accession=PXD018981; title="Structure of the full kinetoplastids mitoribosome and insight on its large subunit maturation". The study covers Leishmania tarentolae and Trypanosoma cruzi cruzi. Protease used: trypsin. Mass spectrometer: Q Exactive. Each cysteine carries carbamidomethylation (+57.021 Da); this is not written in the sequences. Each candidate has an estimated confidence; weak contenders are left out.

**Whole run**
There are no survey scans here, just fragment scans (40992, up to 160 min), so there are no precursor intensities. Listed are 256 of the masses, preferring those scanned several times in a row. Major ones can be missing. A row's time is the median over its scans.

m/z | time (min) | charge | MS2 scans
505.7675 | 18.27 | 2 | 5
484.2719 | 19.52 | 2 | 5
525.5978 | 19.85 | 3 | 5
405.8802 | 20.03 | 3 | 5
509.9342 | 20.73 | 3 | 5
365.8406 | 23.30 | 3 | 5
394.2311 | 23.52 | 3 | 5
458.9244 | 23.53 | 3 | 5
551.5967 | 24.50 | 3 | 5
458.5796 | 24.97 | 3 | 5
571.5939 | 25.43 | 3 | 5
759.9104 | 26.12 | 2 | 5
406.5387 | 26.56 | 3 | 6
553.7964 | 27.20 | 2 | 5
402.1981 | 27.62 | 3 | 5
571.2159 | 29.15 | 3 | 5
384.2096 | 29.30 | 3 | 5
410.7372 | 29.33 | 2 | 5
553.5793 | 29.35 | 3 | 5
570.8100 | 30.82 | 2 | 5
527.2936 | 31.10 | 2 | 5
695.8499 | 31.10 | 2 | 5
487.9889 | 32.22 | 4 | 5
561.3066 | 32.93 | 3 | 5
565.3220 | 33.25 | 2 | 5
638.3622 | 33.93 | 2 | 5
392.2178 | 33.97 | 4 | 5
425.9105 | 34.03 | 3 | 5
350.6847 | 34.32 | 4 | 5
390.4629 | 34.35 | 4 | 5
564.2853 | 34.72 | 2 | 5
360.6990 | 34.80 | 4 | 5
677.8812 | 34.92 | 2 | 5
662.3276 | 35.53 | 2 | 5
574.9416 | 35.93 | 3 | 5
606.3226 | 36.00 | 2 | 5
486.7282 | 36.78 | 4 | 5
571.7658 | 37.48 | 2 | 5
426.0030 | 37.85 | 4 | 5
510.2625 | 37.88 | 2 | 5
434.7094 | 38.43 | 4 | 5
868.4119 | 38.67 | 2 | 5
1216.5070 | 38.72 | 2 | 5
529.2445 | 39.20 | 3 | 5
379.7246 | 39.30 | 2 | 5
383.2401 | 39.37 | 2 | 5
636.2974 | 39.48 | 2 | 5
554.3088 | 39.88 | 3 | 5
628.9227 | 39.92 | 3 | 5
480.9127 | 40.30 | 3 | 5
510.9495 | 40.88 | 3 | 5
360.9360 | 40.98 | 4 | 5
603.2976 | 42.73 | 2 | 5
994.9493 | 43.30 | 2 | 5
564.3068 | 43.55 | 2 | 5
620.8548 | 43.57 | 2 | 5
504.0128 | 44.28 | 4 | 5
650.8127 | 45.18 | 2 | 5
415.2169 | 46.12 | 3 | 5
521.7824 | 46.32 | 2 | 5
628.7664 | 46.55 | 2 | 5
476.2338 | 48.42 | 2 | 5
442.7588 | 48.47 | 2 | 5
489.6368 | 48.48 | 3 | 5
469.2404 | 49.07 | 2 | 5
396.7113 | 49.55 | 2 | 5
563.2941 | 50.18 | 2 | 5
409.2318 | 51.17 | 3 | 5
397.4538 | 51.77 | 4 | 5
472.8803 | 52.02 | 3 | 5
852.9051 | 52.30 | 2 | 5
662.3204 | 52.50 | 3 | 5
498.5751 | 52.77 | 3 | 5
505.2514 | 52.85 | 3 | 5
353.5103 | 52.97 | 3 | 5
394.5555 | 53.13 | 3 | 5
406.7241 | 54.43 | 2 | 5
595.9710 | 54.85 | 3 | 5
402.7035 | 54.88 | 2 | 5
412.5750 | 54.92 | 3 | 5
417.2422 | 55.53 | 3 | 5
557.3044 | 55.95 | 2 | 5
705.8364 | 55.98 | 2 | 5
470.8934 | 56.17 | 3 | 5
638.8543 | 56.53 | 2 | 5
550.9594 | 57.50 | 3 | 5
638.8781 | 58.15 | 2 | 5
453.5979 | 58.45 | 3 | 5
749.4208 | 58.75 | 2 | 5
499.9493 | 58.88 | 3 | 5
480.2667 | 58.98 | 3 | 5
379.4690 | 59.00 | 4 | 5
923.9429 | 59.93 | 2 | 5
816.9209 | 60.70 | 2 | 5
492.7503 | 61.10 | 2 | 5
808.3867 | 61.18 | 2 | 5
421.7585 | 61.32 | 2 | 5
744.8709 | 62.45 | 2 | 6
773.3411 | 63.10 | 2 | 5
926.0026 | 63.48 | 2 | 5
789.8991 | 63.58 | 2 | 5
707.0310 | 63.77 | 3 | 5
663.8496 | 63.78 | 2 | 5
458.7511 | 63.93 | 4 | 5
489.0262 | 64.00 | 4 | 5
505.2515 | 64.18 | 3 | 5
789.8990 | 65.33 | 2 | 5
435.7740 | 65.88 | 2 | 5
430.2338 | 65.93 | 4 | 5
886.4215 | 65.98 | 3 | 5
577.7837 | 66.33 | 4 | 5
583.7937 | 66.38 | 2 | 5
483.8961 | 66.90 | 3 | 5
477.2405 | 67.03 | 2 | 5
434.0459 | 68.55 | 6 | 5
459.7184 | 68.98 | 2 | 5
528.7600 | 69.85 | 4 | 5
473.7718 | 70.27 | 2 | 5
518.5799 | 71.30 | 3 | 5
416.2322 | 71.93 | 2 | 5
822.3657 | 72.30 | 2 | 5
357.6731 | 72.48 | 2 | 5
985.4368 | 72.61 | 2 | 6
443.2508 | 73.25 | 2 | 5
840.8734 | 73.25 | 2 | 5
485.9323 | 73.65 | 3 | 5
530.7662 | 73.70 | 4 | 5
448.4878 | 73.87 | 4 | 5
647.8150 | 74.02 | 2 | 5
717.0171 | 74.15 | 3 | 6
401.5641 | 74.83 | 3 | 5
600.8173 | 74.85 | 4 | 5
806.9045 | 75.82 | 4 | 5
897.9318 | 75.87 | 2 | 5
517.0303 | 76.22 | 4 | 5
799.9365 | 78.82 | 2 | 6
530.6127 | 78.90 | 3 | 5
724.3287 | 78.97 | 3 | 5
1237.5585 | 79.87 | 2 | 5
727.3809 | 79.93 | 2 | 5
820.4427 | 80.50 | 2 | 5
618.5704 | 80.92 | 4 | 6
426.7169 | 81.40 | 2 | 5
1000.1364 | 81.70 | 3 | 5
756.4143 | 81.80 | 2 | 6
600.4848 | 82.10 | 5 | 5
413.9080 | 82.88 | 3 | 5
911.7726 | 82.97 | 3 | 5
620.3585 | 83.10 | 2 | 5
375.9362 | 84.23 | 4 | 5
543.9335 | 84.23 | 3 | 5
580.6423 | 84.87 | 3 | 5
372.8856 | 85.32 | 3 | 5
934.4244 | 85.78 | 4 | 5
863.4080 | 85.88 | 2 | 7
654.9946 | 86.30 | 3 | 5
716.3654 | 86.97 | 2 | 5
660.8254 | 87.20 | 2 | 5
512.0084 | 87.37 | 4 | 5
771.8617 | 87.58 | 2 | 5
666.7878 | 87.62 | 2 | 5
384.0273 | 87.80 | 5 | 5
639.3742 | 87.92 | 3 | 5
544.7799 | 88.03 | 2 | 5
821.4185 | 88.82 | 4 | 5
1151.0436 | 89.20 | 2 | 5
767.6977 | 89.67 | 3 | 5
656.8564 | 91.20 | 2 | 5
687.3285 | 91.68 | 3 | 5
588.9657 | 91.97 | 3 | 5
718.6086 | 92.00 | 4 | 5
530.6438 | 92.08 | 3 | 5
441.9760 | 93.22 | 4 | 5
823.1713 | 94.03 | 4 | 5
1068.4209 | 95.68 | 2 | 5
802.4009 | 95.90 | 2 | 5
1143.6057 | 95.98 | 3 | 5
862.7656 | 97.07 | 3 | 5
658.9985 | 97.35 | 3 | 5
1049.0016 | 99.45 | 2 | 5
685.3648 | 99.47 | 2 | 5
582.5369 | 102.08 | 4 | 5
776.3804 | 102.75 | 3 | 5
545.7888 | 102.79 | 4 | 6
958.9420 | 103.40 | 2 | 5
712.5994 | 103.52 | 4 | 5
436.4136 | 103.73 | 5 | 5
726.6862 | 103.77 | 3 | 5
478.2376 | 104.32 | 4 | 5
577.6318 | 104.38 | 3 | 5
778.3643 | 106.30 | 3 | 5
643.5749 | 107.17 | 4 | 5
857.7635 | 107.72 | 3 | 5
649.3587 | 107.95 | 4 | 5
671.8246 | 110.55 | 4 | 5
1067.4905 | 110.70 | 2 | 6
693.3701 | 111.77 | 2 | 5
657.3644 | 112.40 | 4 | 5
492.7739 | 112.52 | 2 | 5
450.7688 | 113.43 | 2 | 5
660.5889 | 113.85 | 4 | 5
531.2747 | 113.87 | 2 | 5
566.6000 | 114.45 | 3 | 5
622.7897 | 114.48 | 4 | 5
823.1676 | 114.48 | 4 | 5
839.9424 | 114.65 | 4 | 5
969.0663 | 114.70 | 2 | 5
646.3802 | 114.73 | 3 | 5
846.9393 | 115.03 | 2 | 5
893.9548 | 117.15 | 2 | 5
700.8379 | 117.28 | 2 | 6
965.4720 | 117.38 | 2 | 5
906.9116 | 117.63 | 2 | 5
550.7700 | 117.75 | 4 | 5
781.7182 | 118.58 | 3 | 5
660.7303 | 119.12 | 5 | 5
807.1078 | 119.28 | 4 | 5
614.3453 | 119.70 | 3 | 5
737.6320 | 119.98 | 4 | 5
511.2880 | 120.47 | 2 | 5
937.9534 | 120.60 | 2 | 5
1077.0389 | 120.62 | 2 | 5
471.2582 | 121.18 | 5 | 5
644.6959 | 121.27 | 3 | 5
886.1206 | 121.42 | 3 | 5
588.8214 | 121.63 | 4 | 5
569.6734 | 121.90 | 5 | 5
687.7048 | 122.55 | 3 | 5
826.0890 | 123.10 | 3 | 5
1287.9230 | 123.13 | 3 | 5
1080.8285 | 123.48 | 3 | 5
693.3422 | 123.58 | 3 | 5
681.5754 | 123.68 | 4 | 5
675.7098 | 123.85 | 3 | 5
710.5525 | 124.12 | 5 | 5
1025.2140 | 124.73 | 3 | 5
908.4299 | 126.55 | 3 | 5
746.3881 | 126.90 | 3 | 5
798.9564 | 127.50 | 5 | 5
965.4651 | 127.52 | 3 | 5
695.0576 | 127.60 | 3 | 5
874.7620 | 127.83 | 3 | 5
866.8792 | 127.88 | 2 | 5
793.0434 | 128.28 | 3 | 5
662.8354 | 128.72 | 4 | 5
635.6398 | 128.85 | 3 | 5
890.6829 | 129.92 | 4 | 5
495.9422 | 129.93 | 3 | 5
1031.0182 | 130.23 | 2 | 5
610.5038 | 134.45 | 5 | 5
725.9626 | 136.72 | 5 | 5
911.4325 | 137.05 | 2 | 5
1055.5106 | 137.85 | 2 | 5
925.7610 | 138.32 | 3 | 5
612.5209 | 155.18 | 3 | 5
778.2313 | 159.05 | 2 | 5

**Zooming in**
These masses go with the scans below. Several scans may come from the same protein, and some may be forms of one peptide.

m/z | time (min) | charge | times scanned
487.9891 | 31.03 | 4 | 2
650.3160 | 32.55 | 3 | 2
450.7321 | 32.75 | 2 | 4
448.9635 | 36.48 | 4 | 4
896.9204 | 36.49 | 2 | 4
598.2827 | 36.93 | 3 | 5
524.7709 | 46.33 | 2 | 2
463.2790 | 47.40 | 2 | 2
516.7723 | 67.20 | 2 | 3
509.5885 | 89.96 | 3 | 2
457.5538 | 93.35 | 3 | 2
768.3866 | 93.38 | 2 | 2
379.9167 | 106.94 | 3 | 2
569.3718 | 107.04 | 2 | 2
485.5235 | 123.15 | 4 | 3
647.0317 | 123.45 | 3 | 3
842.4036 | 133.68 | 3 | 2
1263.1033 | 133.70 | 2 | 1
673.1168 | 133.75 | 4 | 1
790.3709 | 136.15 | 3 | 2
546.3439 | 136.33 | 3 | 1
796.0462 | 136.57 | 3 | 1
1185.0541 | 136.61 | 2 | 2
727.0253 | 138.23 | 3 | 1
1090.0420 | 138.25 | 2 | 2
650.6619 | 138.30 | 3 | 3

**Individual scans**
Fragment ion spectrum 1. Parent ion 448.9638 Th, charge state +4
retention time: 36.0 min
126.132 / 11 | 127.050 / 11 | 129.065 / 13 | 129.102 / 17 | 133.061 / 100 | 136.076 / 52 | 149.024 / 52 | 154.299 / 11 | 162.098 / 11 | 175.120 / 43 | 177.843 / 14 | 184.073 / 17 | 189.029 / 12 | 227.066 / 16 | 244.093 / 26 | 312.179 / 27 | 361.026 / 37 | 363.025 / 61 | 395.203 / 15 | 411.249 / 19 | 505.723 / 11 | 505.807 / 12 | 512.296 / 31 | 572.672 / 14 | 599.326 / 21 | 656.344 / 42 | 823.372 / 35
Hits:
1) DQGSLHGGAAGDAGSTVHR	probable
From: Uncharacterized protein (LtaPh_2206691, A0A640KGV0)
Peak annotations:
175.120	y(1)
227.066	b(2)-NH3
244.093	b(2)
312.179	y(2)
395.203	internal GSLH
411.249	y(3)
512.296	y(4)
599.326	y(5)
656.344	y(6)
823.372	b(9)

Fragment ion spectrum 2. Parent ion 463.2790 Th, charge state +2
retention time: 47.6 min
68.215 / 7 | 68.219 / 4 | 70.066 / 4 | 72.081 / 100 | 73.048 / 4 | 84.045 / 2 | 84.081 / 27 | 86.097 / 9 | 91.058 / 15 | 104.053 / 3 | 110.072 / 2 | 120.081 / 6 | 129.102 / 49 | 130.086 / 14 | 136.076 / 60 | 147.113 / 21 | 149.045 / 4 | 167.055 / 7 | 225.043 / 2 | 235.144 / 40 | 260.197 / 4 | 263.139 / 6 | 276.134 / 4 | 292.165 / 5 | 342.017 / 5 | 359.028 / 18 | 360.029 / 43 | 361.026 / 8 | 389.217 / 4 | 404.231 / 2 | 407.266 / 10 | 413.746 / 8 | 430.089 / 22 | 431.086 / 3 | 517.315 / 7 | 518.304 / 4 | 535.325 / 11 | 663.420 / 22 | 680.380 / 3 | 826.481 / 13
Hits:
1) VYKQFLK	secure
From: Uncharacterized protein (LtaPh_2206691, A0A640KGV0)
Peak annotations:
72.081	V immonium
84.045	Q-NH3 immonium
84.081	K-NH3 immonium
86.097	L/I immonium
120.081	F immonium
129.102	y(1)-H2O
130.086	y(1)-NH3
136.076	Y immonium
147.113	y(1)
235.144	a(2)
260.197	y(2)
263.139	b(2)
276.134	internal QF
292.165	internal YK
389.217	internal QFL
404.231	internal KQF
407.266	y(3)
413.746	y(6)(2+)
517.315	y(4)-H2O
535.325	y(4)
663.420	y(5)
826.481	y(6)

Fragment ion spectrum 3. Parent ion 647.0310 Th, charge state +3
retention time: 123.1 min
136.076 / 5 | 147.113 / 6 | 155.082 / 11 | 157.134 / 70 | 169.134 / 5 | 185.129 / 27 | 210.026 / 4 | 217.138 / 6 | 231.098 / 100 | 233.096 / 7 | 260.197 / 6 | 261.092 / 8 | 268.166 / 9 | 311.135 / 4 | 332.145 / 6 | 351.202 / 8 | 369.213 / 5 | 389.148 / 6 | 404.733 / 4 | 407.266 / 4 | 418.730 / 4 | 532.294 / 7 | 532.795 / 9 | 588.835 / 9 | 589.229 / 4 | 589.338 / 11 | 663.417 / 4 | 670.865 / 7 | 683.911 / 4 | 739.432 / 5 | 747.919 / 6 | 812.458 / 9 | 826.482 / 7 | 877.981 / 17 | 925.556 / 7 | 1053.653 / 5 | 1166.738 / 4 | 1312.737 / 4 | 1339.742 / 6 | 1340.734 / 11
Against scan 2, this peptide measures about 1013.53 Da heavier. Shared peaks include that scan's y(1), y(2), y(3), y(5) and y(6).
Hits:
1) ALMEQAELKVYKQFLK	secure
From: Uncharacterized protein (LtaPh_2206691, A0A640KGV0)
Peak annotations:
136.076	Y immonium
147.113	y(1)
157.134	a(2)
185.129	b(2)
233.096	internal ME-CO
260.197	y(2)
261.092	internal ME
268.166	y(4)(2+)
389.148	internal MEQ
407.266	y(3)
663.417	y(5)
683.911	y(11)(2+)
739.432	y(12)-NH3(2+)
812.458	y(13)(2+)
826.482	y(6)
877.981	y(14)(2+)
925.556	y(7)
1053.653	y(8)
1166.738	y(9)

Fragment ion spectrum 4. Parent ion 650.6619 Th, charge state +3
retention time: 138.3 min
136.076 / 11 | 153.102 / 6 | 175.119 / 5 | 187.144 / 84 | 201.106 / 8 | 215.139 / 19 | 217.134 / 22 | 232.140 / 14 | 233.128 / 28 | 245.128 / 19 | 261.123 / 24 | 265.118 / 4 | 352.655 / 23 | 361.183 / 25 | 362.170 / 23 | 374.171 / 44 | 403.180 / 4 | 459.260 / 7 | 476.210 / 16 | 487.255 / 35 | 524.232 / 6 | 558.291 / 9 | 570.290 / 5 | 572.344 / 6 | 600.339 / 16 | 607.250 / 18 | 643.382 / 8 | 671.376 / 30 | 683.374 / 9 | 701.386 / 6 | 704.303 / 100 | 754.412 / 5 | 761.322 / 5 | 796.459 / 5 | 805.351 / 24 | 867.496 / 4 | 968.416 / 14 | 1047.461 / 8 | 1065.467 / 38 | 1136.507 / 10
Hits:
1) TLPFELLAPYTPMDEGR	secure
From: Uncharacterized protein (LtaPh_2206691, A0A640KGV0)
Peak annotations:
136.076	Y immonium
175.119	y(1)
187.144	a(2)
215.139	b(2)
217.134	internal PF-CO
232.140	y(2)
233.128	internal PY-CO
245.128	internal PF
261.123	internal PY
265.118	internal YT
352.655	y(6)(2+)
361.183	y(3)
362.170	internal PYT
374.171	internal PFE
403.180	y(7)(2+)
459.260	b(4)
476.210	y(4)
487.255	internal LPFE
524.232	y(9)-H2O(2+)
570.290	b(5)-H2O
600.339	internal PFELL
607.250	y(5)
671.376	internal PFELLA
683.374	b(6)-H2O
701.386	b(6)
704.303	y(6)
796.459	b(7)-H2O
805.351	y(7)
867.496	b(8)-H2O
968.416	y(8)
1047.461	y(9)-H2O
1065.467	y(9)
1136.507	y(10)

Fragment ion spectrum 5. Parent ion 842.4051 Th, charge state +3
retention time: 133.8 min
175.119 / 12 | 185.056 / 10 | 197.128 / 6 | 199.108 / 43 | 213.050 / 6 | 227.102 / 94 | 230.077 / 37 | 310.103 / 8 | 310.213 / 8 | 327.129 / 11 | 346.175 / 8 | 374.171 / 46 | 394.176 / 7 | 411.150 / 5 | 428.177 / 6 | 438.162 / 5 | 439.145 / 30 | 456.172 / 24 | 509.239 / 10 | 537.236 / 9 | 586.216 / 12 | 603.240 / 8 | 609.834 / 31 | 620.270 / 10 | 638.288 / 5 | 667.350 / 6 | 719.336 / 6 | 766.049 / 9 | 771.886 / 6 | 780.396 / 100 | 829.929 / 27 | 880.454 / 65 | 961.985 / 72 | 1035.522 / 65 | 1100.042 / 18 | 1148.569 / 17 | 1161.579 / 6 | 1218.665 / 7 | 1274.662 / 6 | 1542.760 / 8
Hits:
1) DNPEFYTVPEDSMETIGGVLRR	probable
From: Uncharacterized protein (LtaPh_2206691, A0A640KGV0)
Peak annotations:
175.119	y(1)
197.128	internal VP
199.108	internal PE-CO
213.050	b(2)-NH3
227.102	internal PE
230.077	b(2)
310.103	b(3)-NH3
327.129	b(3)
374.171	internal PEF
428.177	a(4)
438.162	b(4)-H2O
439.145	b(4)-NH3
456.172	b(4)
537.236	internal PEFY
586.216	b(5)-NH3
603.240	b(5)
609.834	y(11)(2+)
667.350	y(12)(2+)
766.049	y(20)(3+)
771.886	y(14)-NH3(2+)
780.396	y(14)(2+)
829.929	y(15)(2+)
880.454	y(16)(2+)
961.985	y(17)(2+)
1035.522	y(18)(2+)
1100.042	y(19)(2+)
1148.569	y(20)(2+)
1218.665	y(11)
1542.760	y(14)-NH3

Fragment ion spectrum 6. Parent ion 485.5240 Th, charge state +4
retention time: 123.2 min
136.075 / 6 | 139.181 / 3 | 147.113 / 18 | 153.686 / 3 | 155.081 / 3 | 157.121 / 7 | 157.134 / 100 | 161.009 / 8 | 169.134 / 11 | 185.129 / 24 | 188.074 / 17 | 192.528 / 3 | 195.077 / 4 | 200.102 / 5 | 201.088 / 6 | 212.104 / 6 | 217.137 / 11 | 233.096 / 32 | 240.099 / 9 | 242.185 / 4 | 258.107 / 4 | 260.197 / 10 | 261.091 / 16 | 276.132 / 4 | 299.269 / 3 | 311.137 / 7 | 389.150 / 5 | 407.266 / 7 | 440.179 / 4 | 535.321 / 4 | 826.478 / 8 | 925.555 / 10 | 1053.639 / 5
The same neutral mass as scan 3, in a different charge state and at about the same time. Recurring here: that scan's b(2), y(1), y(2), y(3), y(6), y(7) and y(8).
Hits:
1) ALMEQAELKVYKQFLK	secure
From: Uncharacterized protein (LtaPh_2206691, A0A640KGV0)
Peak annotations:
136.075	Y immonium
147.113	y(1)
157.134	a(2)
185.129	b(2)
200.102	internal QA
201.088	internal AE
233.096	internal ME-CO
240.099	internal EQ-H2O
242.185	y(2)-H2O
258.107	internal EQ
260.197	y(2)
261.091	internal ME
389.150	internal MEQ
407.266	y(3)
535.321	y(4)
826.478	y(6)
925.555	y(7)
1053.639	y(8)

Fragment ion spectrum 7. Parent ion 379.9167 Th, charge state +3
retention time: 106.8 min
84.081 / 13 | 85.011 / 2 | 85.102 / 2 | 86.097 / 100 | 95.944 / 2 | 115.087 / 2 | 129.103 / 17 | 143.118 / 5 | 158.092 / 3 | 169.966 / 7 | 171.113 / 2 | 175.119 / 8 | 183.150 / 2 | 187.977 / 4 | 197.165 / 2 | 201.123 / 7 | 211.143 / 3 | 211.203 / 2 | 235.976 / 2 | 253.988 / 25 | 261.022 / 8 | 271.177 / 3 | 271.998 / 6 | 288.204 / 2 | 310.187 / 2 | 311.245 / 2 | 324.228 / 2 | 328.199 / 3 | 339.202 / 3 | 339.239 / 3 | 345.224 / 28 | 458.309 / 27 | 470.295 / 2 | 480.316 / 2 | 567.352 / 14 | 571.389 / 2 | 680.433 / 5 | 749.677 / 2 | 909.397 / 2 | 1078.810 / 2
Hits:
1) DLKPIILGIR	secure
From: Uncharacterized protein (LtaPh_2206691, A0A640KGV0)
Peak annotations:
84.081	K-NH3 immonium
86.097	L/I immonium
143.118	internal LG-CO
158.092	y(1)-NH3
171.113	internal LG
175.119	y(1)
183.150	internal PI-CO
201.123	a(2)
211.143	internal PI
271.177	y(2)-NH3
288.204	y(2)
324.228	internal PII
328.199	y(3)-NH3
339.202	b(3)-H2O
339.239	internal LKP
345.224	y(3)
458.309	y(4)
567.352	b(5)
571.389	y(5)
680.433	b(6)

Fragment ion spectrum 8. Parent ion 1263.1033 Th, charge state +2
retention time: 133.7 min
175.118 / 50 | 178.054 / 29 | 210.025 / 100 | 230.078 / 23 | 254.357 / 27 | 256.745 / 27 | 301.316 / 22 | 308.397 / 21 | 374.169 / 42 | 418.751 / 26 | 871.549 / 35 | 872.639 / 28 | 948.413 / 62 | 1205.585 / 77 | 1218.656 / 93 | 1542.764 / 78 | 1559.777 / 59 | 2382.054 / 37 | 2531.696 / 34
Same neutral mass as scan 5, in a different charge state and at about the same time. Shared peaks include that scan's b(2), y(1) and y(11).
Hits:
1) DNPEFYTVPEDSMETIGGVLRR	probable
From: Uncharacterized protein (LtaPh_2206691, A0A640KGV0)
Peak annotations:
175.118	y(1)
230.078	b(2)
374.169	internal PEF
871.549	y(8)
948.413	b(8)-H2O
1205.585	y(21)(2+)
1218.656	y(11)
1542.764	y(14)-NH3
1559.777	y(14)

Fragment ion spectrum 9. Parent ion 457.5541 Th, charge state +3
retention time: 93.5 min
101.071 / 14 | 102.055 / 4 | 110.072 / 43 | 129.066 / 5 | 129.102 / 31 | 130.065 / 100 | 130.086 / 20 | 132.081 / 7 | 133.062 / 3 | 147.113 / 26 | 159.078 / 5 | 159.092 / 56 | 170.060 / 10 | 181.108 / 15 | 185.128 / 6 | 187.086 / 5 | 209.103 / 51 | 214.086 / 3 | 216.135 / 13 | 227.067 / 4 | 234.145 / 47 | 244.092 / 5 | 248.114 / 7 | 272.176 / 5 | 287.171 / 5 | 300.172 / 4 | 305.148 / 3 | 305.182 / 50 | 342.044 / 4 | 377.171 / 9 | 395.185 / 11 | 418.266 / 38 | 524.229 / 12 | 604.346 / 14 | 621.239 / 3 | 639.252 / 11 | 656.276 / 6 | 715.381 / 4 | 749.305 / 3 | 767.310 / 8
Hits:
1) HAWEDQWLASK	secure
From: Uncharacterized protein (LtaPh_2206691, A0A640KGV0)
Peak annotations:
101.071	Q immonium
102.055	E immonium
110.072	H immonium
129.102	y(1)-H2O
130.086	y(1)-NH3
147.113	y(1)
159.078	internal AS
159.092	W immonium
181.108	a(2)
185.128	internal LA
209.103	b(2)
216.135	y(2)-H2O
234.145	y(2)
244.092	internal DQ
272.176	internal WL-CO
287.171	y(3)-H2O
300.172	internal WL
305.182	y(3)
377.171	b(3)-H2O
395.185	b(3)
418.266	y(4)
524.229	b(4)
604.346	y(5)
621.239	b(5)-H2O
639.252	b(5)
715.381	y(6)-NH3
749.305	b(6)-H2O
767.310	b(6)

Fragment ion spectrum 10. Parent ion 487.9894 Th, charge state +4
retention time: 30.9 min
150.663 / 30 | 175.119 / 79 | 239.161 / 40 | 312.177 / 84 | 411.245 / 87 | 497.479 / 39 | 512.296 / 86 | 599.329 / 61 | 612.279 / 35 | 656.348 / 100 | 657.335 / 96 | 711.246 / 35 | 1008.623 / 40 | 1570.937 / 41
Against scan 1, this peptide measures about 156.10 Da heavier. Recurring here: scan 1's y(1), y(2), y(3), y(4), y(5) and y(6).
Hits:
1) RDQGSLHGGAAGDAGSTVHR	probable
From: Uncharacterized protein (LtaPh_2206691, A0A640KGV0)
Peak annotations:
175.119	y(1)
312.177	y(2)
411.245	y(3)
512.296	y(4)
599.329	y(5)
656.348	y(6)
657.335	b(6)

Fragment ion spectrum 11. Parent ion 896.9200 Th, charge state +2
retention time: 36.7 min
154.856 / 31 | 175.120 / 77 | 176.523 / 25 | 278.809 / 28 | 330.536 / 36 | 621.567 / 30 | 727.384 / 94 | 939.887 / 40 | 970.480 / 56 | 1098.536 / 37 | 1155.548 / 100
Hits:
1) DQGSLHGGAAGDAGSTVHR	probable
From: Uncharacterized protein (LtaPh_2206691, A0A640KGV0)
Peak annotations:
175.120	y(1)
727.384	y(7)
970.480	y(10)
1098.536	y(12)
1155.548	y(13)

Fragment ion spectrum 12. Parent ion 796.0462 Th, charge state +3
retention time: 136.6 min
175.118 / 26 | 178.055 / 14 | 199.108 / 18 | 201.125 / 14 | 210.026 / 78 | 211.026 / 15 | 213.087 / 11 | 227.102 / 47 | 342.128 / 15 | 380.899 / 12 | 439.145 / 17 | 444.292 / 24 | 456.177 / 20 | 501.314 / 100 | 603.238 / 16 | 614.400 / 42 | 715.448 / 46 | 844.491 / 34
Hits:
1) DNPEFYTVPEDSM(+15.99)ETIGGVLR selected as M+1	probable
From: Uncharacterized protein (LtaPh_2206691, A0A640KGV0)
Peak annotations:
175.118	y(1)
199.108	internal PE-CO
201.125	internal TV
227.102	internal PE
342.128	internal PED
439.145	b(4)-NH3
444.292	y(4)
456.177	b(4)
501.314	y(5)
603.238	b(5)
614.400	y(6)
715.448	y(7)
844.491	y(8)

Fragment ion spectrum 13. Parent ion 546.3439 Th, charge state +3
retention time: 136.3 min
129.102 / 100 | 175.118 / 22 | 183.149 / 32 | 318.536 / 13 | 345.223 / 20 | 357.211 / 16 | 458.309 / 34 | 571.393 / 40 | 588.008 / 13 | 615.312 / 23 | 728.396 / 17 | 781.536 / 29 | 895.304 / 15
Against scan 7, the neutral mass is about 499.28 Da heavier. The peaks in common include that scan's y(1), y(3), y(4) and y(5).
Hits:
1) (-17.03)-QFLKDLKPIILGIR	secure
From: Uncharacterized protein (LtaPh_2206691, A0A640KGV0)
Peak annotations:
175.118	y(1)
345.223	y(3)
357.211	internal LKD
458.309	y(4)
571.393	y(5)
615.312	b(5)
728.396	b(6)
781.536	y(7)

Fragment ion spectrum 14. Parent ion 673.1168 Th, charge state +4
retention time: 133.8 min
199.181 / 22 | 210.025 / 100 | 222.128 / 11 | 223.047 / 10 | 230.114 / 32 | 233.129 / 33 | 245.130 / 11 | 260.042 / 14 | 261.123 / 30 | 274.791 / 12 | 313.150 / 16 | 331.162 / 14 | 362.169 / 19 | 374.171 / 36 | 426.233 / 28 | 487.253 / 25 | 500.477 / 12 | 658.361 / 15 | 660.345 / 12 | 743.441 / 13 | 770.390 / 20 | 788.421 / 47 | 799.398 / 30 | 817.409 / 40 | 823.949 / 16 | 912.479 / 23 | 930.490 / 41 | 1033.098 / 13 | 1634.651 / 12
Hits:
1) TQTLPFELLAPYTPMDEGRLLRK	probable
From: Uncharacterized protein (LtaPh_2206691, A0A640KGV0)
Peak annotations:
230.114	b(2)
233.129	internal PY-CO
245.130	internal PF
261.123	internal PY
313.150	b(3)-H2O
331.162	b(3)
362.169	internal PYT
374.171	internal PFE
426.233	b(4)-H2O
487.253	internal LPFE
658.361	y(11)(2+)
788.421	y(13)(2+)
799.398	b(7)-H2O
817.409	b(7)
912.479	b(8)-H2O
930.490	b(8)

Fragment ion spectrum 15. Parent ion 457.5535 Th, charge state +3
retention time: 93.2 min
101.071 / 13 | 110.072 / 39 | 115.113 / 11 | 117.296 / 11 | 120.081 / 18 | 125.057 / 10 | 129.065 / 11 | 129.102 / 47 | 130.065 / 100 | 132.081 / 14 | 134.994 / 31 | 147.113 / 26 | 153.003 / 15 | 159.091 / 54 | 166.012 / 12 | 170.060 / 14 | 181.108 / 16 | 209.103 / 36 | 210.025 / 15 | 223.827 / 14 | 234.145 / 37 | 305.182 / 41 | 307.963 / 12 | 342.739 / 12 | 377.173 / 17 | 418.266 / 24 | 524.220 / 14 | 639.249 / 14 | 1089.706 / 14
The same precursor as scan 9 and at about the same time. The peaks in common include that scan's b(2), b(4), b(5), y(1), y(2), y(3) and y(4).
Hits:
1) HAWEDQWLASK	secure
From: Uncharacterized protein (LtaPh_2206691, A0A640KGV0)
Peak annotations:
101.071	Q immonium
110.072	H immonium
129.102	y(1)-H2O
147.113	y(1)
159.091	W immonium
181.108	a(2)
209.103	b(2)
234.145	y(2)
305.182	y(3)
377.173	b(3)-H2O
418.266	y(4)
524.220	b(4)
639.249	b(5)

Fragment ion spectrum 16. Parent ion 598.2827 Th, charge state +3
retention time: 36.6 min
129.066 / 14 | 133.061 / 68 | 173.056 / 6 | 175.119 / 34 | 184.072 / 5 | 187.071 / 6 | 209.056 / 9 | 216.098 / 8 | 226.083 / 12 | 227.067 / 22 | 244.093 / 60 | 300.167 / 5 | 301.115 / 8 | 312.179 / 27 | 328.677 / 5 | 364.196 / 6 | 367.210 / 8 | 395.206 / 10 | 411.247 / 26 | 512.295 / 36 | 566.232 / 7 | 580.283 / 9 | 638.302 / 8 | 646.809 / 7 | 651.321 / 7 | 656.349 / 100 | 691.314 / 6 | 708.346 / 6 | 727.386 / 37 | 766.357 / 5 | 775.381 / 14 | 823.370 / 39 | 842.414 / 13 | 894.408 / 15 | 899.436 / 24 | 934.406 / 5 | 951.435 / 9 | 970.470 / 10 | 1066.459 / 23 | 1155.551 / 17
The same neutral mass as scan 1, at another charge. Recurring here: that scan's b(2), b(9), y(1), y(2), y(3), y(4) and y(6).
Hits:
1) DQGSLHGGAAGDAGSTVHR	secure
From: Uncharacterized protein (LtaPh_2206691, A0A640KGV0)
Peak annotations:
129.066	internal GA
173.056	internal GD
175.119	y(1)
187.071	internal DA
216.098	a(2)
226.083	b(2)-H2O
227.067	b(2)-NH3
244.093	b(2)
300.167	y(5)(2+)
301.115	b(3)
312.179	y(2)
328.677	y(6)(2+)
364.196	y(7)(2+)
395.206	internal GSLH
411.247	y(3)
512.295	y(4)
646.809	y(14)(2+)
656.349	y(6)
727.386	y(7)
775.381	y(17)(2+)
823.370	b(9)
842.414	y(8)
894.408	b(10)
899.436	y(9)
934.406	b(11)-NH3
951.435	b(11)
970.470	y(10)
1066.459	b(12)
1155.551	y(13)

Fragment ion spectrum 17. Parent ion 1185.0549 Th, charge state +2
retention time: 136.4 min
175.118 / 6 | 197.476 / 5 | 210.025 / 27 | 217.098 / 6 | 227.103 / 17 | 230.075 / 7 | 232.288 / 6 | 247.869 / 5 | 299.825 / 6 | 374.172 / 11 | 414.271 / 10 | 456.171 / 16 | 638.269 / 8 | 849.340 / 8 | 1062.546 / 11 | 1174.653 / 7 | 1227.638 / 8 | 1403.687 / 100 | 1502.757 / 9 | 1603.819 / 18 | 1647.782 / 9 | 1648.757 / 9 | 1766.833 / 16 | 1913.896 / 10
Against scan 8, this peptide measures about 156.10 Da lighter. Shared peaks include that scan's b(2) and y(1). Shifted by that mass: that scan's y(11) to 1062.546 (y(10) here), y(14) to 1403.687 (y(13) here).
Hits:
1) DNPEFYTVPEDSMETIGGVLR	probable
From: Uncharacterized protein (LtaPh_2206691, A0A640KGV0)
Peak annotations:
175.118	y(1)
227.103	internal PE
230.075	b(2)
374.172	internal PEF
456.171	b(4)
849.340	b(7)-H2O
1062.546	y(10)
1403.687	y(13)
1502.757	y(14)
1603.819	y(15)
1766.833	y(16)
1913.896	y(17)

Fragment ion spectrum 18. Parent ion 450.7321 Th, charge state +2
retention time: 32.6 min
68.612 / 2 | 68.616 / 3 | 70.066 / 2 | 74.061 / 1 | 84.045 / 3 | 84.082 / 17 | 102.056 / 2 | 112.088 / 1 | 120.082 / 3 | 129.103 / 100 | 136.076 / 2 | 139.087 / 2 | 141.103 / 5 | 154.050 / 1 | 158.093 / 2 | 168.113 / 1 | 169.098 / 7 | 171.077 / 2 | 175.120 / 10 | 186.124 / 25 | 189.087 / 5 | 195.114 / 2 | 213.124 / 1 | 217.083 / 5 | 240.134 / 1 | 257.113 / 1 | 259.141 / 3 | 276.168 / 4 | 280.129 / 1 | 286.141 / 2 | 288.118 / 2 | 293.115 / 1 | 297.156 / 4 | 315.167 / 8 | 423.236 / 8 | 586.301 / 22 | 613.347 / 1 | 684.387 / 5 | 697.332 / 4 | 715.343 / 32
Hits:
1) GKEYFTR	secure
From: Uncharacterized protein (LtaPh_2206691, A0A640KGV0)
Peak annotations:
74.061	T immonium
84.045	E-H2O immonium
84.082	K-NH3 immonium
102.056	E immonium
112.088	R-NH3 immonium
120.082	F immonium
136.076	Y immonium
158.093	y(1)-NH3
168.113	b(2)-H2O
169.098	b(2)-NH3
175.120	y(1)
186.124	b(2)
259.141	y(2)-NH3
276.168	y(2)
293.115	internal EY
297.156	b(3)-H2O
315.167	b(3)
423.236	y(3)
586.301	y(4)
697.332	y(5)-H2O
715.343	y(5)

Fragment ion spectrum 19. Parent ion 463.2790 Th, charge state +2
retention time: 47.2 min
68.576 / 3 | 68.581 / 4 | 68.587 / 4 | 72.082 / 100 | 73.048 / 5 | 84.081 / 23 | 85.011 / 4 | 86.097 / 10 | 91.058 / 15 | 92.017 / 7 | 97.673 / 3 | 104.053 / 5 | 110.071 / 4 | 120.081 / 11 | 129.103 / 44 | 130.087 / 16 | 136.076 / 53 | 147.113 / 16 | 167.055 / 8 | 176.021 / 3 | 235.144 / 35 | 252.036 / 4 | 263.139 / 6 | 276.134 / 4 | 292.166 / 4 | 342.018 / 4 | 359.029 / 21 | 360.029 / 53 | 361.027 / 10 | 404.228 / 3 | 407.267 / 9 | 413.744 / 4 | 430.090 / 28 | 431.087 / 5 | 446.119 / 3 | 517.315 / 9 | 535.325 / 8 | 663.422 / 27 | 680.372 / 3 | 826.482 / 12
The same precursor as scan 2 and at about the same time. Recurring here: that scan's b(2), y(1), y(3), y(4), y(5), y(6) and y(6)(2+).
Hits:
1) VYKQFLK	secure
From: Uncharacterized protein (LtaPh_2206691, A0A640KGV0)
Peak annotations:
72.082	V immonium
84.081	K-NH3 immonium
86.097	L/I immonium
120.081	F immonium
129.103	y(1)-H2O
130.087	y(1)-NH3
136.076	Y immonium
147.113	y(1)
235.144	a(2)
263.139	b(2)
276.134	internal QF
292.166	internal YK
404.228	internal KQF
407.267	y(3)
413.744	y(6)(2+)
517.315	y(4)-H2O
535.325	y(4)
663.422	y(5)
826.482	y(6)

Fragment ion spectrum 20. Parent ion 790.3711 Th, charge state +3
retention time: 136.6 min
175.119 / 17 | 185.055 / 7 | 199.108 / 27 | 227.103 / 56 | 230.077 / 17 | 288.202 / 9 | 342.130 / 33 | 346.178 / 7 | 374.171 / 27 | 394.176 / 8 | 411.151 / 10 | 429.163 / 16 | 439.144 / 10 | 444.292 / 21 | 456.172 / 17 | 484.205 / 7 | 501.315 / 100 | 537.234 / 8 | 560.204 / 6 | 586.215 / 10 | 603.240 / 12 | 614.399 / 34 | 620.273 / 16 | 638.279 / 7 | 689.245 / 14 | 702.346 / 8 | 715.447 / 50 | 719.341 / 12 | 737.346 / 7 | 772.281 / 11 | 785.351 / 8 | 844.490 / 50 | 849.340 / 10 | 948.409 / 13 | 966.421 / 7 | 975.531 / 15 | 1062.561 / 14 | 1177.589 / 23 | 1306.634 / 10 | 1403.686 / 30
The same neutral mass as scan 17, in a different charge state and at about the same time. Recurring here: scan 17's b(2), b(4), y(1), y(10) and y(13).
Hits:
1) DNPEFYTVPEDSMETIGGVLR	secure
From: Uncharacterized protein (LtaPh_2206691, A0A640KGV0)
Peak annotations:
175.119	y(1)
199.108	internal PE-CO
227.103	internal PE
230.077	b(2)
288.202	y(2)
342.130	internal PED
374.171	internal PEF
429.163	internal PEDS
439.144	b(4)-NH3
444.292	y(4)
456.172	b(4)
501.315	y(5)
537.234	internal PEFY
560.204	internal PEDSM
586.215	b(5)-NH3
603.240	b(5)
614.399	y(6)
638.279	internal PEFYT
689.245	internal PEDSME
702.346	y(13)(2+)
715.447	y(7)
737.346	internal PEFYTV
844.490	y(8)
849.340	b(7)-H2O
948.409	b(8)-H2O
966.421	b(8)
975.531	y(9)
1062.561	y(10)
1177.589	y(11)
1306.634	y(12)
1403.686	y(13)

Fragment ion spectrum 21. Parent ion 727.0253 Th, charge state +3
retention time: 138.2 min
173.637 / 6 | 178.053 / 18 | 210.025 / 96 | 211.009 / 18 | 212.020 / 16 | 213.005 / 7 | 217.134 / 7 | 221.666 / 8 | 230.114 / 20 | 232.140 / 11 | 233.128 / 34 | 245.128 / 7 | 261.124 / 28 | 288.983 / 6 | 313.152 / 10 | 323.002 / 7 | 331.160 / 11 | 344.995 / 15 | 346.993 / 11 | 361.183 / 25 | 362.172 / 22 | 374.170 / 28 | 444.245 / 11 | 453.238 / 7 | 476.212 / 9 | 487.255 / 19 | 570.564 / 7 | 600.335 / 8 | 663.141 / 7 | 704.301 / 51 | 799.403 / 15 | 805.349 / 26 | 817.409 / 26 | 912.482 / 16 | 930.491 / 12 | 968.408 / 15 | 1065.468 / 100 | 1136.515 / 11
Relative to scan 4, the neutral mass is about 229.09 Da heavier. Recurring here: that scan's y(2), y(3), y(4), y(6), y(7), y(8), y(9) and y(10). Shifted by that mass: that scan's b(6) to 930.491 (b(8) here).
Hits:
1) TQTLPFELLAPYTPMDEGR	probable
From: Uncharacterized protein (LtaPh_2206691, A0A640KGV0)
Peak annotations:
217.134	internal PF-CO
230.114	b(2)
232.140	y(2)
233.128	internal PY-CO
245.128	internal PF
261.124	internal PY
313.152	b(3)-H2O
331.160	b(3)
361.183	y(3)
362.172	internal PYT
374.170	internal PFE
444.245	b(4)
476.212	y(4)
487.255	internal LPFE
600.335	internal PFELL
704.301	y(6)
799.403	b(7)-H2O
805.349	y(7)
817.409	b(7)
912.482	b(8)-H2O
930.491	b(8)
968.408	y(8)
1065.468	y(9)
1136.515	y(10)

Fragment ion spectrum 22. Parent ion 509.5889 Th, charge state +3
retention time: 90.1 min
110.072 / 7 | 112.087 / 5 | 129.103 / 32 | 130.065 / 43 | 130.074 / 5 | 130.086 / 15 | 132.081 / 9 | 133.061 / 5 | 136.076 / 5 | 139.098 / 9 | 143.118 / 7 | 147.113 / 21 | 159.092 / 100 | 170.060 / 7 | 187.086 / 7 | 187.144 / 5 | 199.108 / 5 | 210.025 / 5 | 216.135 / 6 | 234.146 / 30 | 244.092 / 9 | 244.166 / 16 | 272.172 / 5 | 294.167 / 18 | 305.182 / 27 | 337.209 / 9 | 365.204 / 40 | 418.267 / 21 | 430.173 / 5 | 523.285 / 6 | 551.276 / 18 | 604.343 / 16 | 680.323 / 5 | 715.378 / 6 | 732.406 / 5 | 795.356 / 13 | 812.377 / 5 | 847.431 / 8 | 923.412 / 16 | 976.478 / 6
Compared with scan 9, the neutral mass is about 156.10 Da heavier. Shared peaks include that scan's y(1), y(2), y(3), y(4) and y(5). Moved by the same mass: scan 9's b(2) to 365.204 (b(3) here), b(4) to 680.323 (b(5) here), b(5) to 795.356 (b(6) here), b(6) to 923.412 (b(7) here).
Hits:
1) RHAWEDQWLASK	secure
From: Uncharacterized protein (LtaPh_2206691, A0A640KGV0)
Peak annotations:
110.072	H immonium
112.087	R-NH3 immonium
129.103	y(1)-H2O
130.086	y(1)-NH3
147.113	y(1)
159.092	W immonium
216.135	y(2)-H2O
234.146	y(2)
244.092	internal DQ
294.167	b(2)
305.182	y(3)
337.209	a(3)
365.204	b(3)
418.267	y(4)
430.173	internal DQW
604.343	y(5)
680.323	b(5)
715.378	y(6)-NH3
732.406	y(6)
795.356	b(6)
847.431	y(7)
923.412	b(7)
976.478	y(8)

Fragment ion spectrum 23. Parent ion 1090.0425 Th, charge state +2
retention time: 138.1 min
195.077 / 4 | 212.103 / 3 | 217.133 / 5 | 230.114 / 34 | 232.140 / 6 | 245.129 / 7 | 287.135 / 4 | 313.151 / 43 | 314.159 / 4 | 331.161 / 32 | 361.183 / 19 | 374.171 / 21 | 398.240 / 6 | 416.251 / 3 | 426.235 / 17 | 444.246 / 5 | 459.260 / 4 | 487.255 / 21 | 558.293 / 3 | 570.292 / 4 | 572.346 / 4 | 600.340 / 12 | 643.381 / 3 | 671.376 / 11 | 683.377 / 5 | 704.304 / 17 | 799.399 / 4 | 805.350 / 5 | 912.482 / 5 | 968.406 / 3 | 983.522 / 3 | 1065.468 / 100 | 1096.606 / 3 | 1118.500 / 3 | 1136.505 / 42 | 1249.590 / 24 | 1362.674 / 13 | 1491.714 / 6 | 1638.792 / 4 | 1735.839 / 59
The same neutral mass as scan 21, in a different charge state and at about the same time. The peaks in common include scan 21's b(4), y(2), y(3), y(6), y(7), y(8), y(9) and y(10).
Hits:
1) TQTLPFELLAPYTPMDEGR	secure
From: Uncharacterized protein (LtaPh_2206691, A0A640KGV0)
Peak annotations:
212.103	b(2)-H2O
217.133	internal PF-CO
230.114	b(2)
232.140	y(2)
245.129	internal PF
313.151	b(3)-H2O
331.161	b(3)
361.183	y(3)
374.171	internal PFE
416.251	a(4)
426.235	b(4)-H2O
444.246	b(4)
459.260	internal TLPF
487.255	internal LPFE
600.340	internal PFELL
671.376	internal PFELLA
704.304	y(6)
799.399	b(7)-H2O
805.350	y(7)
912.482	b(8)-H2O
968.406	y(8)
1065.468	y(9)
1096.606	b(10)-H2O
1118.500	y(10)-H2O
1136.505	y(10)
1249.590	y(11)
1362.674	y(12)
1491.714	y(13)
1638.792	y(14)
1735.839	y(15)

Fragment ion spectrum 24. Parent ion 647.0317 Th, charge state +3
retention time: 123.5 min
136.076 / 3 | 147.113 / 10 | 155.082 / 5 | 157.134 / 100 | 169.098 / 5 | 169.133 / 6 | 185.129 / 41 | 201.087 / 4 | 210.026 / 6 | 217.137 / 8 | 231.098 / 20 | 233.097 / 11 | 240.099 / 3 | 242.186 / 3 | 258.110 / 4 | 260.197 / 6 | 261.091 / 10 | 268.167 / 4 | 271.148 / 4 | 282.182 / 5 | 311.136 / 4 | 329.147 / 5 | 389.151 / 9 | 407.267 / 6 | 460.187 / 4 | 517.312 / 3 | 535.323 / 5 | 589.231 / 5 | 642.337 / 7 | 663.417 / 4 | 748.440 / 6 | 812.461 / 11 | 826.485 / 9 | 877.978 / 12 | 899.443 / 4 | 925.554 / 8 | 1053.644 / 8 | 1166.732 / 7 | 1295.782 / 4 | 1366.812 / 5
Same precursor as scan 3 and at about the same time. Recurring here: scan 3's y(4)(2+), y(5), y(6), y(7), y(8), y(9), y(13)(2+) and y(14)(2+).
Hits:
1) ALMEQAELKVYKQFLK	secure
From: Uncharacterized protein (LtaPh_2206691, A0A640KGV0)
Peak annotations:
136.076	Y immonium
147.113	y(1)
157.134	a(2)
185.129	b(2)
201.087	internal AE
233.097	internal ME-CO
240.099	internal EQ-H2O
242.186	y(2)-H2O
258.110	internal EQ
260.197	y(2)
261.091	internal ME
268.167	y(4)(2+)
311.136	internal EQA-H2O
329.147	internal EQA
389.151	internal MEQ
407.267	y(3)
460.187	internal MEQA
517.312	y(4)-H2O
535.323	y(4)
663.417	y(5)
812.461	y(13)(2+)
826.485	y(6)
877.978	y(14)(2+)
925.554	y(7)
1053.644	y(8)
1166.732	y(9)
1295.782	y(10)
1366.812	y(11)

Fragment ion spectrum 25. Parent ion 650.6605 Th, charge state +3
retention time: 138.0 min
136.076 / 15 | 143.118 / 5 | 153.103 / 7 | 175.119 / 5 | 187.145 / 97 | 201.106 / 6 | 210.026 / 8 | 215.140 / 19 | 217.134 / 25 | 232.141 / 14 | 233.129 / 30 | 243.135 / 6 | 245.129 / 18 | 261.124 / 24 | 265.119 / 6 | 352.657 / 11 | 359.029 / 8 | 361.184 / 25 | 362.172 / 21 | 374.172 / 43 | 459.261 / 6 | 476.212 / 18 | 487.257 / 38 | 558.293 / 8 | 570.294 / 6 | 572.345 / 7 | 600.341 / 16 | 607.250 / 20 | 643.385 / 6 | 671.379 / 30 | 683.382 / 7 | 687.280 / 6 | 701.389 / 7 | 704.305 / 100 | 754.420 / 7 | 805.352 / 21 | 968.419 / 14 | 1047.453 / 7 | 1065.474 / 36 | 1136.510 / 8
Same precursor as scan 4 and at about the same time. Recurring here: that scan's y(4), y(5), y(6), y(6)(2+), y(7), y(8), y(9) and y(10).
Hits:
1) TLPFELLAPYTPMDEGR	secure
From: Uncharacterized protein (LtaPh_2206691, A0A640KGV0)
Peak annotations:
136.076	Y immonium
175.119	y(1)
187.145	a(2)
215.140	b(2)
217.134	internal PF-CO
232.141	y(2)
233.129	internal PY-CO
243.135	internal EL
245.129	internal PF
261.124	internal PY
265.119	internal YT
352.657	y(6)(2+)
361.184	y(3)
362.172	internal PYT
374.172	internal PFE
459.261	b(4)
476.212	y(4)
487.257	internal LPFE
570.294	b(5)-H2O
600.341	internal PFELL
607.250	y(5)
671.379	internal PFELLA
683.382	b(6)-H2O
687.280	y(6)-NH3
701.389	b(6)
704.305	y(6)
805.352	y(7)
968.419	y(8)
1047.453	y(9)-H2O
1065.474	y(9)
1136.510	y(10)

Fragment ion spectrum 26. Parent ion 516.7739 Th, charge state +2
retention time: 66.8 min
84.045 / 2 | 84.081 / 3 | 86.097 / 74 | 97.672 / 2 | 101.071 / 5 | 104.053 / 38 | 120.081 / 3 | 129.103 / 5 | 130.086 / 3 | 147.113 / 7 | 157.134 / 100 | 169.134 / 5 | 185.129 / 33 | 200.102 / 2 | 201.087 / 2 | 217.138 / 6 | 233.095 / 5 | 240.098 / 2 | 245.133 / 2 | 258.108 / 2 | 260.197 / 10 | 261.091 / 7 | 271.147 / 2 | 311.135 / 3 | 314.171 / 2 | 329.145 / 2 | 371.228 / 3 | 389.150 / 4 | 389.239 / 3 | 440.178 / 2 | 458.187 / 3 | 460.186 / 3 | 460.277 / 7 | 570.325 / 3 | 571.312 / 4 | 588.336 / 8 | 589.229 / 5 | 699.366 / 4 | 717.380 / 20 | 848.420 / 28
Compared with scan 6, this peptide measures about 906.53 Da lighter. Recurring here: scan 6's b(2), y(1) and y(2).
Hits:
1) ALMEQAELK	secure
From: Uncharacterized protein (LtaPh_2206691, A0A640KGV0)
Peak annotations:
84.045	E-H2O immonium
84.081	K-NH3 immonium
86.097	L/I immonium
101.071	Q immonium
104.053	M immonium
129.103	y(1)-H2O
130.086	y(1)-NH3
147.113	y(1)
157.134	a(2)
185.129	b(2)
200.102	internal QA
201.087	internal AE
217.138	internal LM-CO
233.095	internal ME-CO
240.098	internal EQ-H2O
245.133	internal LM
258.108	internal EQ
260.197	y(2)
261.091	internal ME
311.135	internal EQA-H2O
314.171	internal AEL
329.145	internal EQA
371.228	y(3)-H2O
389.150	internal MEQ
389.239	y(3)
458.187	internal EQAE
460.186	internal MEQA
460.277	y(4)
570.325	y(5)-H2O
571.312	y(5)-NH3
588.336	y(5)
699.366	y(6)-H2O
717.380	y(6)
848.420	y(7)

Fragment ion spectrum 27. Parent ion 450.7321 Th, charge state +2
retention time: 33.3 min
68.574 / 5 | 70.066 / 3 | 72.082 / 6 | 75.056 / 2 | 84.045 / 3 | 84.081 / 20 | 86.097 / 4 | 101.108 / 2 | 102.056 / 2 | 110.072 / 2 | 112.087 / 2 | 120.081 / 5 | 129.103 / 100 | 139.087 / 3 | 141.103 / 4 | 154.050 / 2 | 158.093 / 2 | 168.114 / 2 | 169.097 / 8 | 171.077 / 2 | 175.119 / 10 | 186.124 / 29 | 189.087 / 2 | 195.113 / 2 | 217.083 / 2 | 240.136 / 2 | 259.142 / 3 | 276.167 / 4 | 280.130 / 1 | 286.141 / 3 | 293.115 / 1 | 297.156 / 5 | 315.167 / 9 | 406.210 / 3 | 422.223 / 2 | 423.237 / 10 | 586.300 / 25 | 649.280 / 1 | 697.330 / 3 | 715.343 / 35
The same precursor as scan 18. Shared peaks include that scan's b(2), b(3), y(1), y(2), y(3), y(4) and y(5).
Hits:
1) GKEYFTR	secure
From: Uncharacterized protein (LtaPh_2206691, A0A640KGV0)
Peak annotations:
84.045	E-H2O immonium
84.081	K-NH3 immonium
101.108	K immonium
102.056	E immonium
112.087	R-NH3 immonium
120.081	F immonium
158.093	y(1)-NH3
168.114	b(2)-H2O
169.097	b(2)-NH3
175.119	y(1)
186.124	b(2)
259.142	y(2)-NH3
276.167	y(2)
293.115	internal EY
297.156	b(3)-H2O
315.167	b(3)
406.210	y(3)-NH3
422.223	y(6)(2+)
423.237	y(3)
586.300	y(4)
697.330	y(5)-H2O
715.343	y(5)

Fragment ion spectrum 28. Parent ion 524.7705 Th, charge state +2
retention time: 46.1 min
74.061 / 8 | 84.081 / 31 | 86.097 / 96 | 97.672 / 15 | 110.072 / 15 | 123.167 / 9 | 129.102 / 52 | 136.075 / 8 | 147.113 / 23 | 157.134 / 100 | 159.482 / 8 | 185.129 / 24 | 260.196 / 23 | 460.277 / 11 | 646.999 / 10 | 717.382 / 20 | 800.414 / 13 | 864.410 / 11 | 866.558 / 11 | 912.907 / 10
Against scan 26, this peptide measures about 15.99 Da heavier. The peaks in common include scan 26's b(2), y(1), y(2), y(4) and y(6). Shifted by that mass: scan 26's y(7) to 864.410.
Hits:
1) ALM(+15.99)EQAELK	secure
From: Uncharacterized protein (LtaPh_2206691, A0A640KGV0)
Peak annotations:
84.081	K-NH3 immonium
86.097	L/I immonium
129.102	y(1)-H2O
147.113	y(1)
157.134	a(2)
185.129	b(2)
260.196	y(2)
460.277	y(4)
717.382	y(6)
800.414	y(7)-CH4SO
864.410	y(7)

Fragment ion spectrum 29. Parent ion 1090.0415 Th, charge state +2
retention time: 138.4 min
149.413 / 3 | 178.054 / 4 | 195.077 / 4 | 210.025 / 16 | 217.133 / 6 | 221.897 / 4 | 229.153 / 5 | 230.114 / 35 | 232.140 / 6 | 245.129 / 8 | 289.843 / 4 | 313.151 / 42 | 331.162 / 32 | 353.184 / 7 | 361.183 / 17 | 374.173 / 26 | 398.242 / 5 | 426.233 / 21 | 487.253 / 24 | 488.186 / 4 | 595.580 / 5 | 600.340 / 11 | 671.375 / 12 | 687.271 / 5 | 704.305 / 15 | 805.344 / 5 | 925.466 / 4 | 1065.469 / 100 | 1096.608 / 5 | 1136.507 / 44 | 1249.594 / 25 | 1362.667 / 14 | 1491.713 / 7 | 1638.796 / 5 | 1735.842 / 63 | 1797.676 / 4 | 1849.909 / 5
The same precursor as scan 23 and at about the same time. Recurring here: scan 23's y(7), y(9), y(10), y(11), y(12), y(13), y(14) and y(15).
Hits:
1) TQTLPFELLAPYTPMDEGR	secure
From: Uncharacterized protein (LtaPh_2206691, A0A640KGV0)
Peak annotations:
217.133	internal PF-CO
230.114	b(2)
232.140	y(2)
245.129	internal PF
313.151	b(3)-H2O
331.162	b(3)
361.183	y(3)
374.173	internal PFE
426.233	b(4)-H2O
487.253	internal LPFE
600.340	internal PFELL
671.375	internal PFELLA
687.271	y(6)-NH3
704.305	y(6)
805.344	y(7)
1065.469	y(9)
1096.608	b(10)-H2O
1136.507	y(10)
1249.594	y(11)
1362.667	y(12)
1491.713	y(13)
1638.796	y(14)
1735.842	y(15)

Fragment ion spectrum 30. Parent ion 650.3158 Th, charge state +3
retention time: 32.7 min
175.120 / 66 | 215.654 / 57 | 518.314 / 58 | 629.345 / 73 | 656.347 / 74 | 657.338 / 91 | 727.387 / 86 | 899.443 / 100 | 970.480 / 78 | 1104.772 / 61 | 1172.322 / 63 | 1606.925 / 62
The same neutral mass as scan 10, in a different charge state, but 2 min later. Shared peaks include scan 10's b(6), y(1) and y(6).
Hits:
1) RDQGSLHGGAAGDAGSTVHR	probable
From: Uncharacterized protein (LtaPh_2206691, A0A640KGV0)
Peak annotations:
175.120	y(1)
629.345	a(6)
656.347	y(6)
657.338	b(6)
727.387	y(7)
899.443	y(9)
970.480	y(10)

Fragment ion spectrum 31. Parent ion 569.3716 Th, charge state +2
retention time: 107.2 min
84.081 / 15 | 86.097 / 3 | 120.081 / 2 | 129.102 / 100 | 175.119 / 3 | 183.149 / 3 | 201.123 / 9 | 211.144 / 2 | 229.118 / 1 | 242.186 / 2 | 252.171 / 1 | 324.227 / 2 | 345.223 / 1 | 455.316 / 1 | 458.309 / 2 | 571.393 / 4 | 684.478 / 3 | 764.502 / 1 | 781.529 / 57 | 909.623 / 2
The same neutral mass as scan 7, in a different charge state and at about the same time. Recurring here: scan 7's y(1), y(3), y(4) and y(5).
Hits:
1) DLKPIILGIR	secure
From: Uncharacterized protein (LtaPh_2206691, A0A640KGV0)
Peak annotations:
84.081	K-NH3 immonium
86.097	L/I immonium
175.119	y(1)
183.149	internal PI-CO
201.123	a(2)
211.144	internal PI
229.118	b(2)
242.186	internal LK
324.227	internal PII
345.223	y(3)
455.316	y(8)(2+)
458.309	y(4)
571.393	y(5)
684.478	y(6)
764.502	y(7)-NH3
781.529	y(7)
909.623	y(8)

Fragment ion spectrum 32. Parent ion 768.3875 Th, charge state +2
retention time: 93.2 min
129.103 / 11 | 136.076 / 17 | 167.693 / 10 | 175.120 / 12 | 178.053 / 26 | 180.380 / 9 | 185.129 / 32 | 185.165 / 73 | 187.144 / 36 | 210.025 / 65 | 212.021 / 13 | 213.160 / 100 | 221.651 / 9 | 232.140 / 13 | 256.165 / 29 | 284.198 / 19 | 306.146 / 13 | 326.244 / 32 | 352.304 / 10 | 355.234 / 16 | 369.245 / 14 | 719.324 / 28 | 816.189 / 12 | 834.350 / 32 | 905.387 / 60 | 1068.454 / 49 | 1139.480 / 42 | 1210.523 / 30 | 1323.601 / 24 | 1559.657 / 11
Hits:
1) LVLAAYADACQQGR	secure
From: Uncharacterized protein (LtaPh_2206691, A0A640KGV0)
Peak annotations:
136.076	Y immonium
175.120	y(1)
185.129	internal LA
185.165	a(2)
213.160	b(2)
232.140	y(2)
256.165	internal LAA
284.198	internal VLA
306.146	internal AAY
326.244	b(3)
355.234	internal VLAA
719.324	y(6)
834.350	y(7)
905.387	y(8)
1068.454	y(9)
1139.480	y(10)
1210.523	y(11)
1323.601	y(12)

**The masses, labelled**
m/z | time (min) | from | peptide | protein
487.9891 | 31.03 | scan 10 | RDQGSLHGGAAGDAGSTVHR | Uncharacterized protein (A0A640KGV0)
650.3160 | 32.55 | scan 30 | RDQGSLHGGAAGDAGSTVHR | Uncharacterized protein (A0A640KGV0)
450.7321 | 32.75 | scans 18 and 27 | GKEYFTR | Uncharacterized protein (A0A640KGV0)
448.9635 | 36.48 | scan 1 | DQGSLHGGAAGDAGSTVHR | Uncharacterized protein (A0A640KGV0)
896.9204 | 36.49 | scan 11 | DQGSLHGGAAGDAGSTVHR | Uncharacterized protein (A0A640KGV0)
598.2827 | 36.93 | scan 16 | DQGSLHGGAAGDAGSTVHR | Uncharacterized protein (A0A640KGV0)
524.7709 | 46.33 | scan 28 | ALM(+15.99)EQAELK | Uncharacterized protein (A0A640KGV0)
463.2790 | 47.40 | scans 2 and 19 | VYKQFLK | Uncharacterized protein (A0A640KGV0)
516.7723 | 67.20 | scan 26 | ALMEQAELK | Uncharacterized protein (A0A640KGV0)
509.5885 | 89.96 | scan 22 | RHAWEDQWLASK | Uncharacterized protein (A0A640KGV0)
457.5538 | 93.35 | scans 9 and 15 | HAWEDQWLASK | Uncharacterized protein (A0A640KGV0)
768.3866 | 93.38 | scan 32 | LVLAAYADACQQGR | Uncharacterized protein (A0A640KGV0)
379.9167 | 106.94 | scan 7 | DLKPIILGIR | Uncharacterized protein (A0A640KGV0)
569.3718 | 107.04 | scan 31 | DLKPIILGIR | Uncharacterized protein (A0A640KGV0)
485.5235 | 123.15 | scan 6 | ALMEQAELKVYKQFLK | Uncharacterized protein (A0A640KGV0)
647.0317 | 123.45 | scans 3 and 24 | ALMEQAELKVYKQFLK | Uncharacterized protein (A0A640KGV0)
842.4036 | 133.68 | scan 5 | DNPEFYTVPEDSMETIGGVLRR | Uncharacterized protein (A0A640KGV0)
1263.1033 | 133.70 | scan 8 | DNPEFYTVPEDSMETIGGVLRR | Uncharacterized protein (A0A640KGV0)
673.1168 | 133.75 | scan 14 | TQTLPFELLAPYTPMDEGRLLRK | Uncharacterized protein (A0A640KGV0)
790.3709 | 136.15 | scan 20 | DNPEFYTVPEDSMETIGGVLR | Uncharacterized protein (A0A640KGV0)
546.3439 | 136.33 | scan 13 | (-17.03)-QFLKDLKPIILGIR | Uncharacterized protein (A0A640KGV0)
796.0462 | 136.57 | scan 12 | DNPEFYTVPEDSM(+15.99)ETIGGVLR selected as M+1 | Uncharacterized protein (A0A640KGV0)
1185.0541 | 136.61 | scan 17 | DNPEFYTVPEDSMETIGGVLR | Uncharacterized protein (A0A640KGV0)
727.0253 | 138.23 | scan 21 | TQTLPFELLAPYTPMDEGR | Uncharacterized protein (A0A640KGV0)
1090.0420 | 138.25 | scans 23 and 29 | TQTLPFELLAPYTPMDEGR | Uncharacterized protein (A0A640KGV0)
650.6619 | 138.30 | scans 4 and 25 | TLPFELLAPYTPMDEGR | Uncharacterized protein (A0A640KGV0)

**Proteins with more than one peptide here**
- Scans 1, 2, 3, 4, 5, 6, 7, 8, 9, 10, 11, 12, 13, 14, 15, 16, 17, 18, 19, 20, 21, 22, 23, 24, 25, 26, 27, 28, 29, 30, 31 and 32: 16 peptides of Uncharacterized protein (LtaPh_2206691, A0A640KGV0). These scans cover residues 90-170, 187-198, 209-215 and 230-252 of its 302 residues.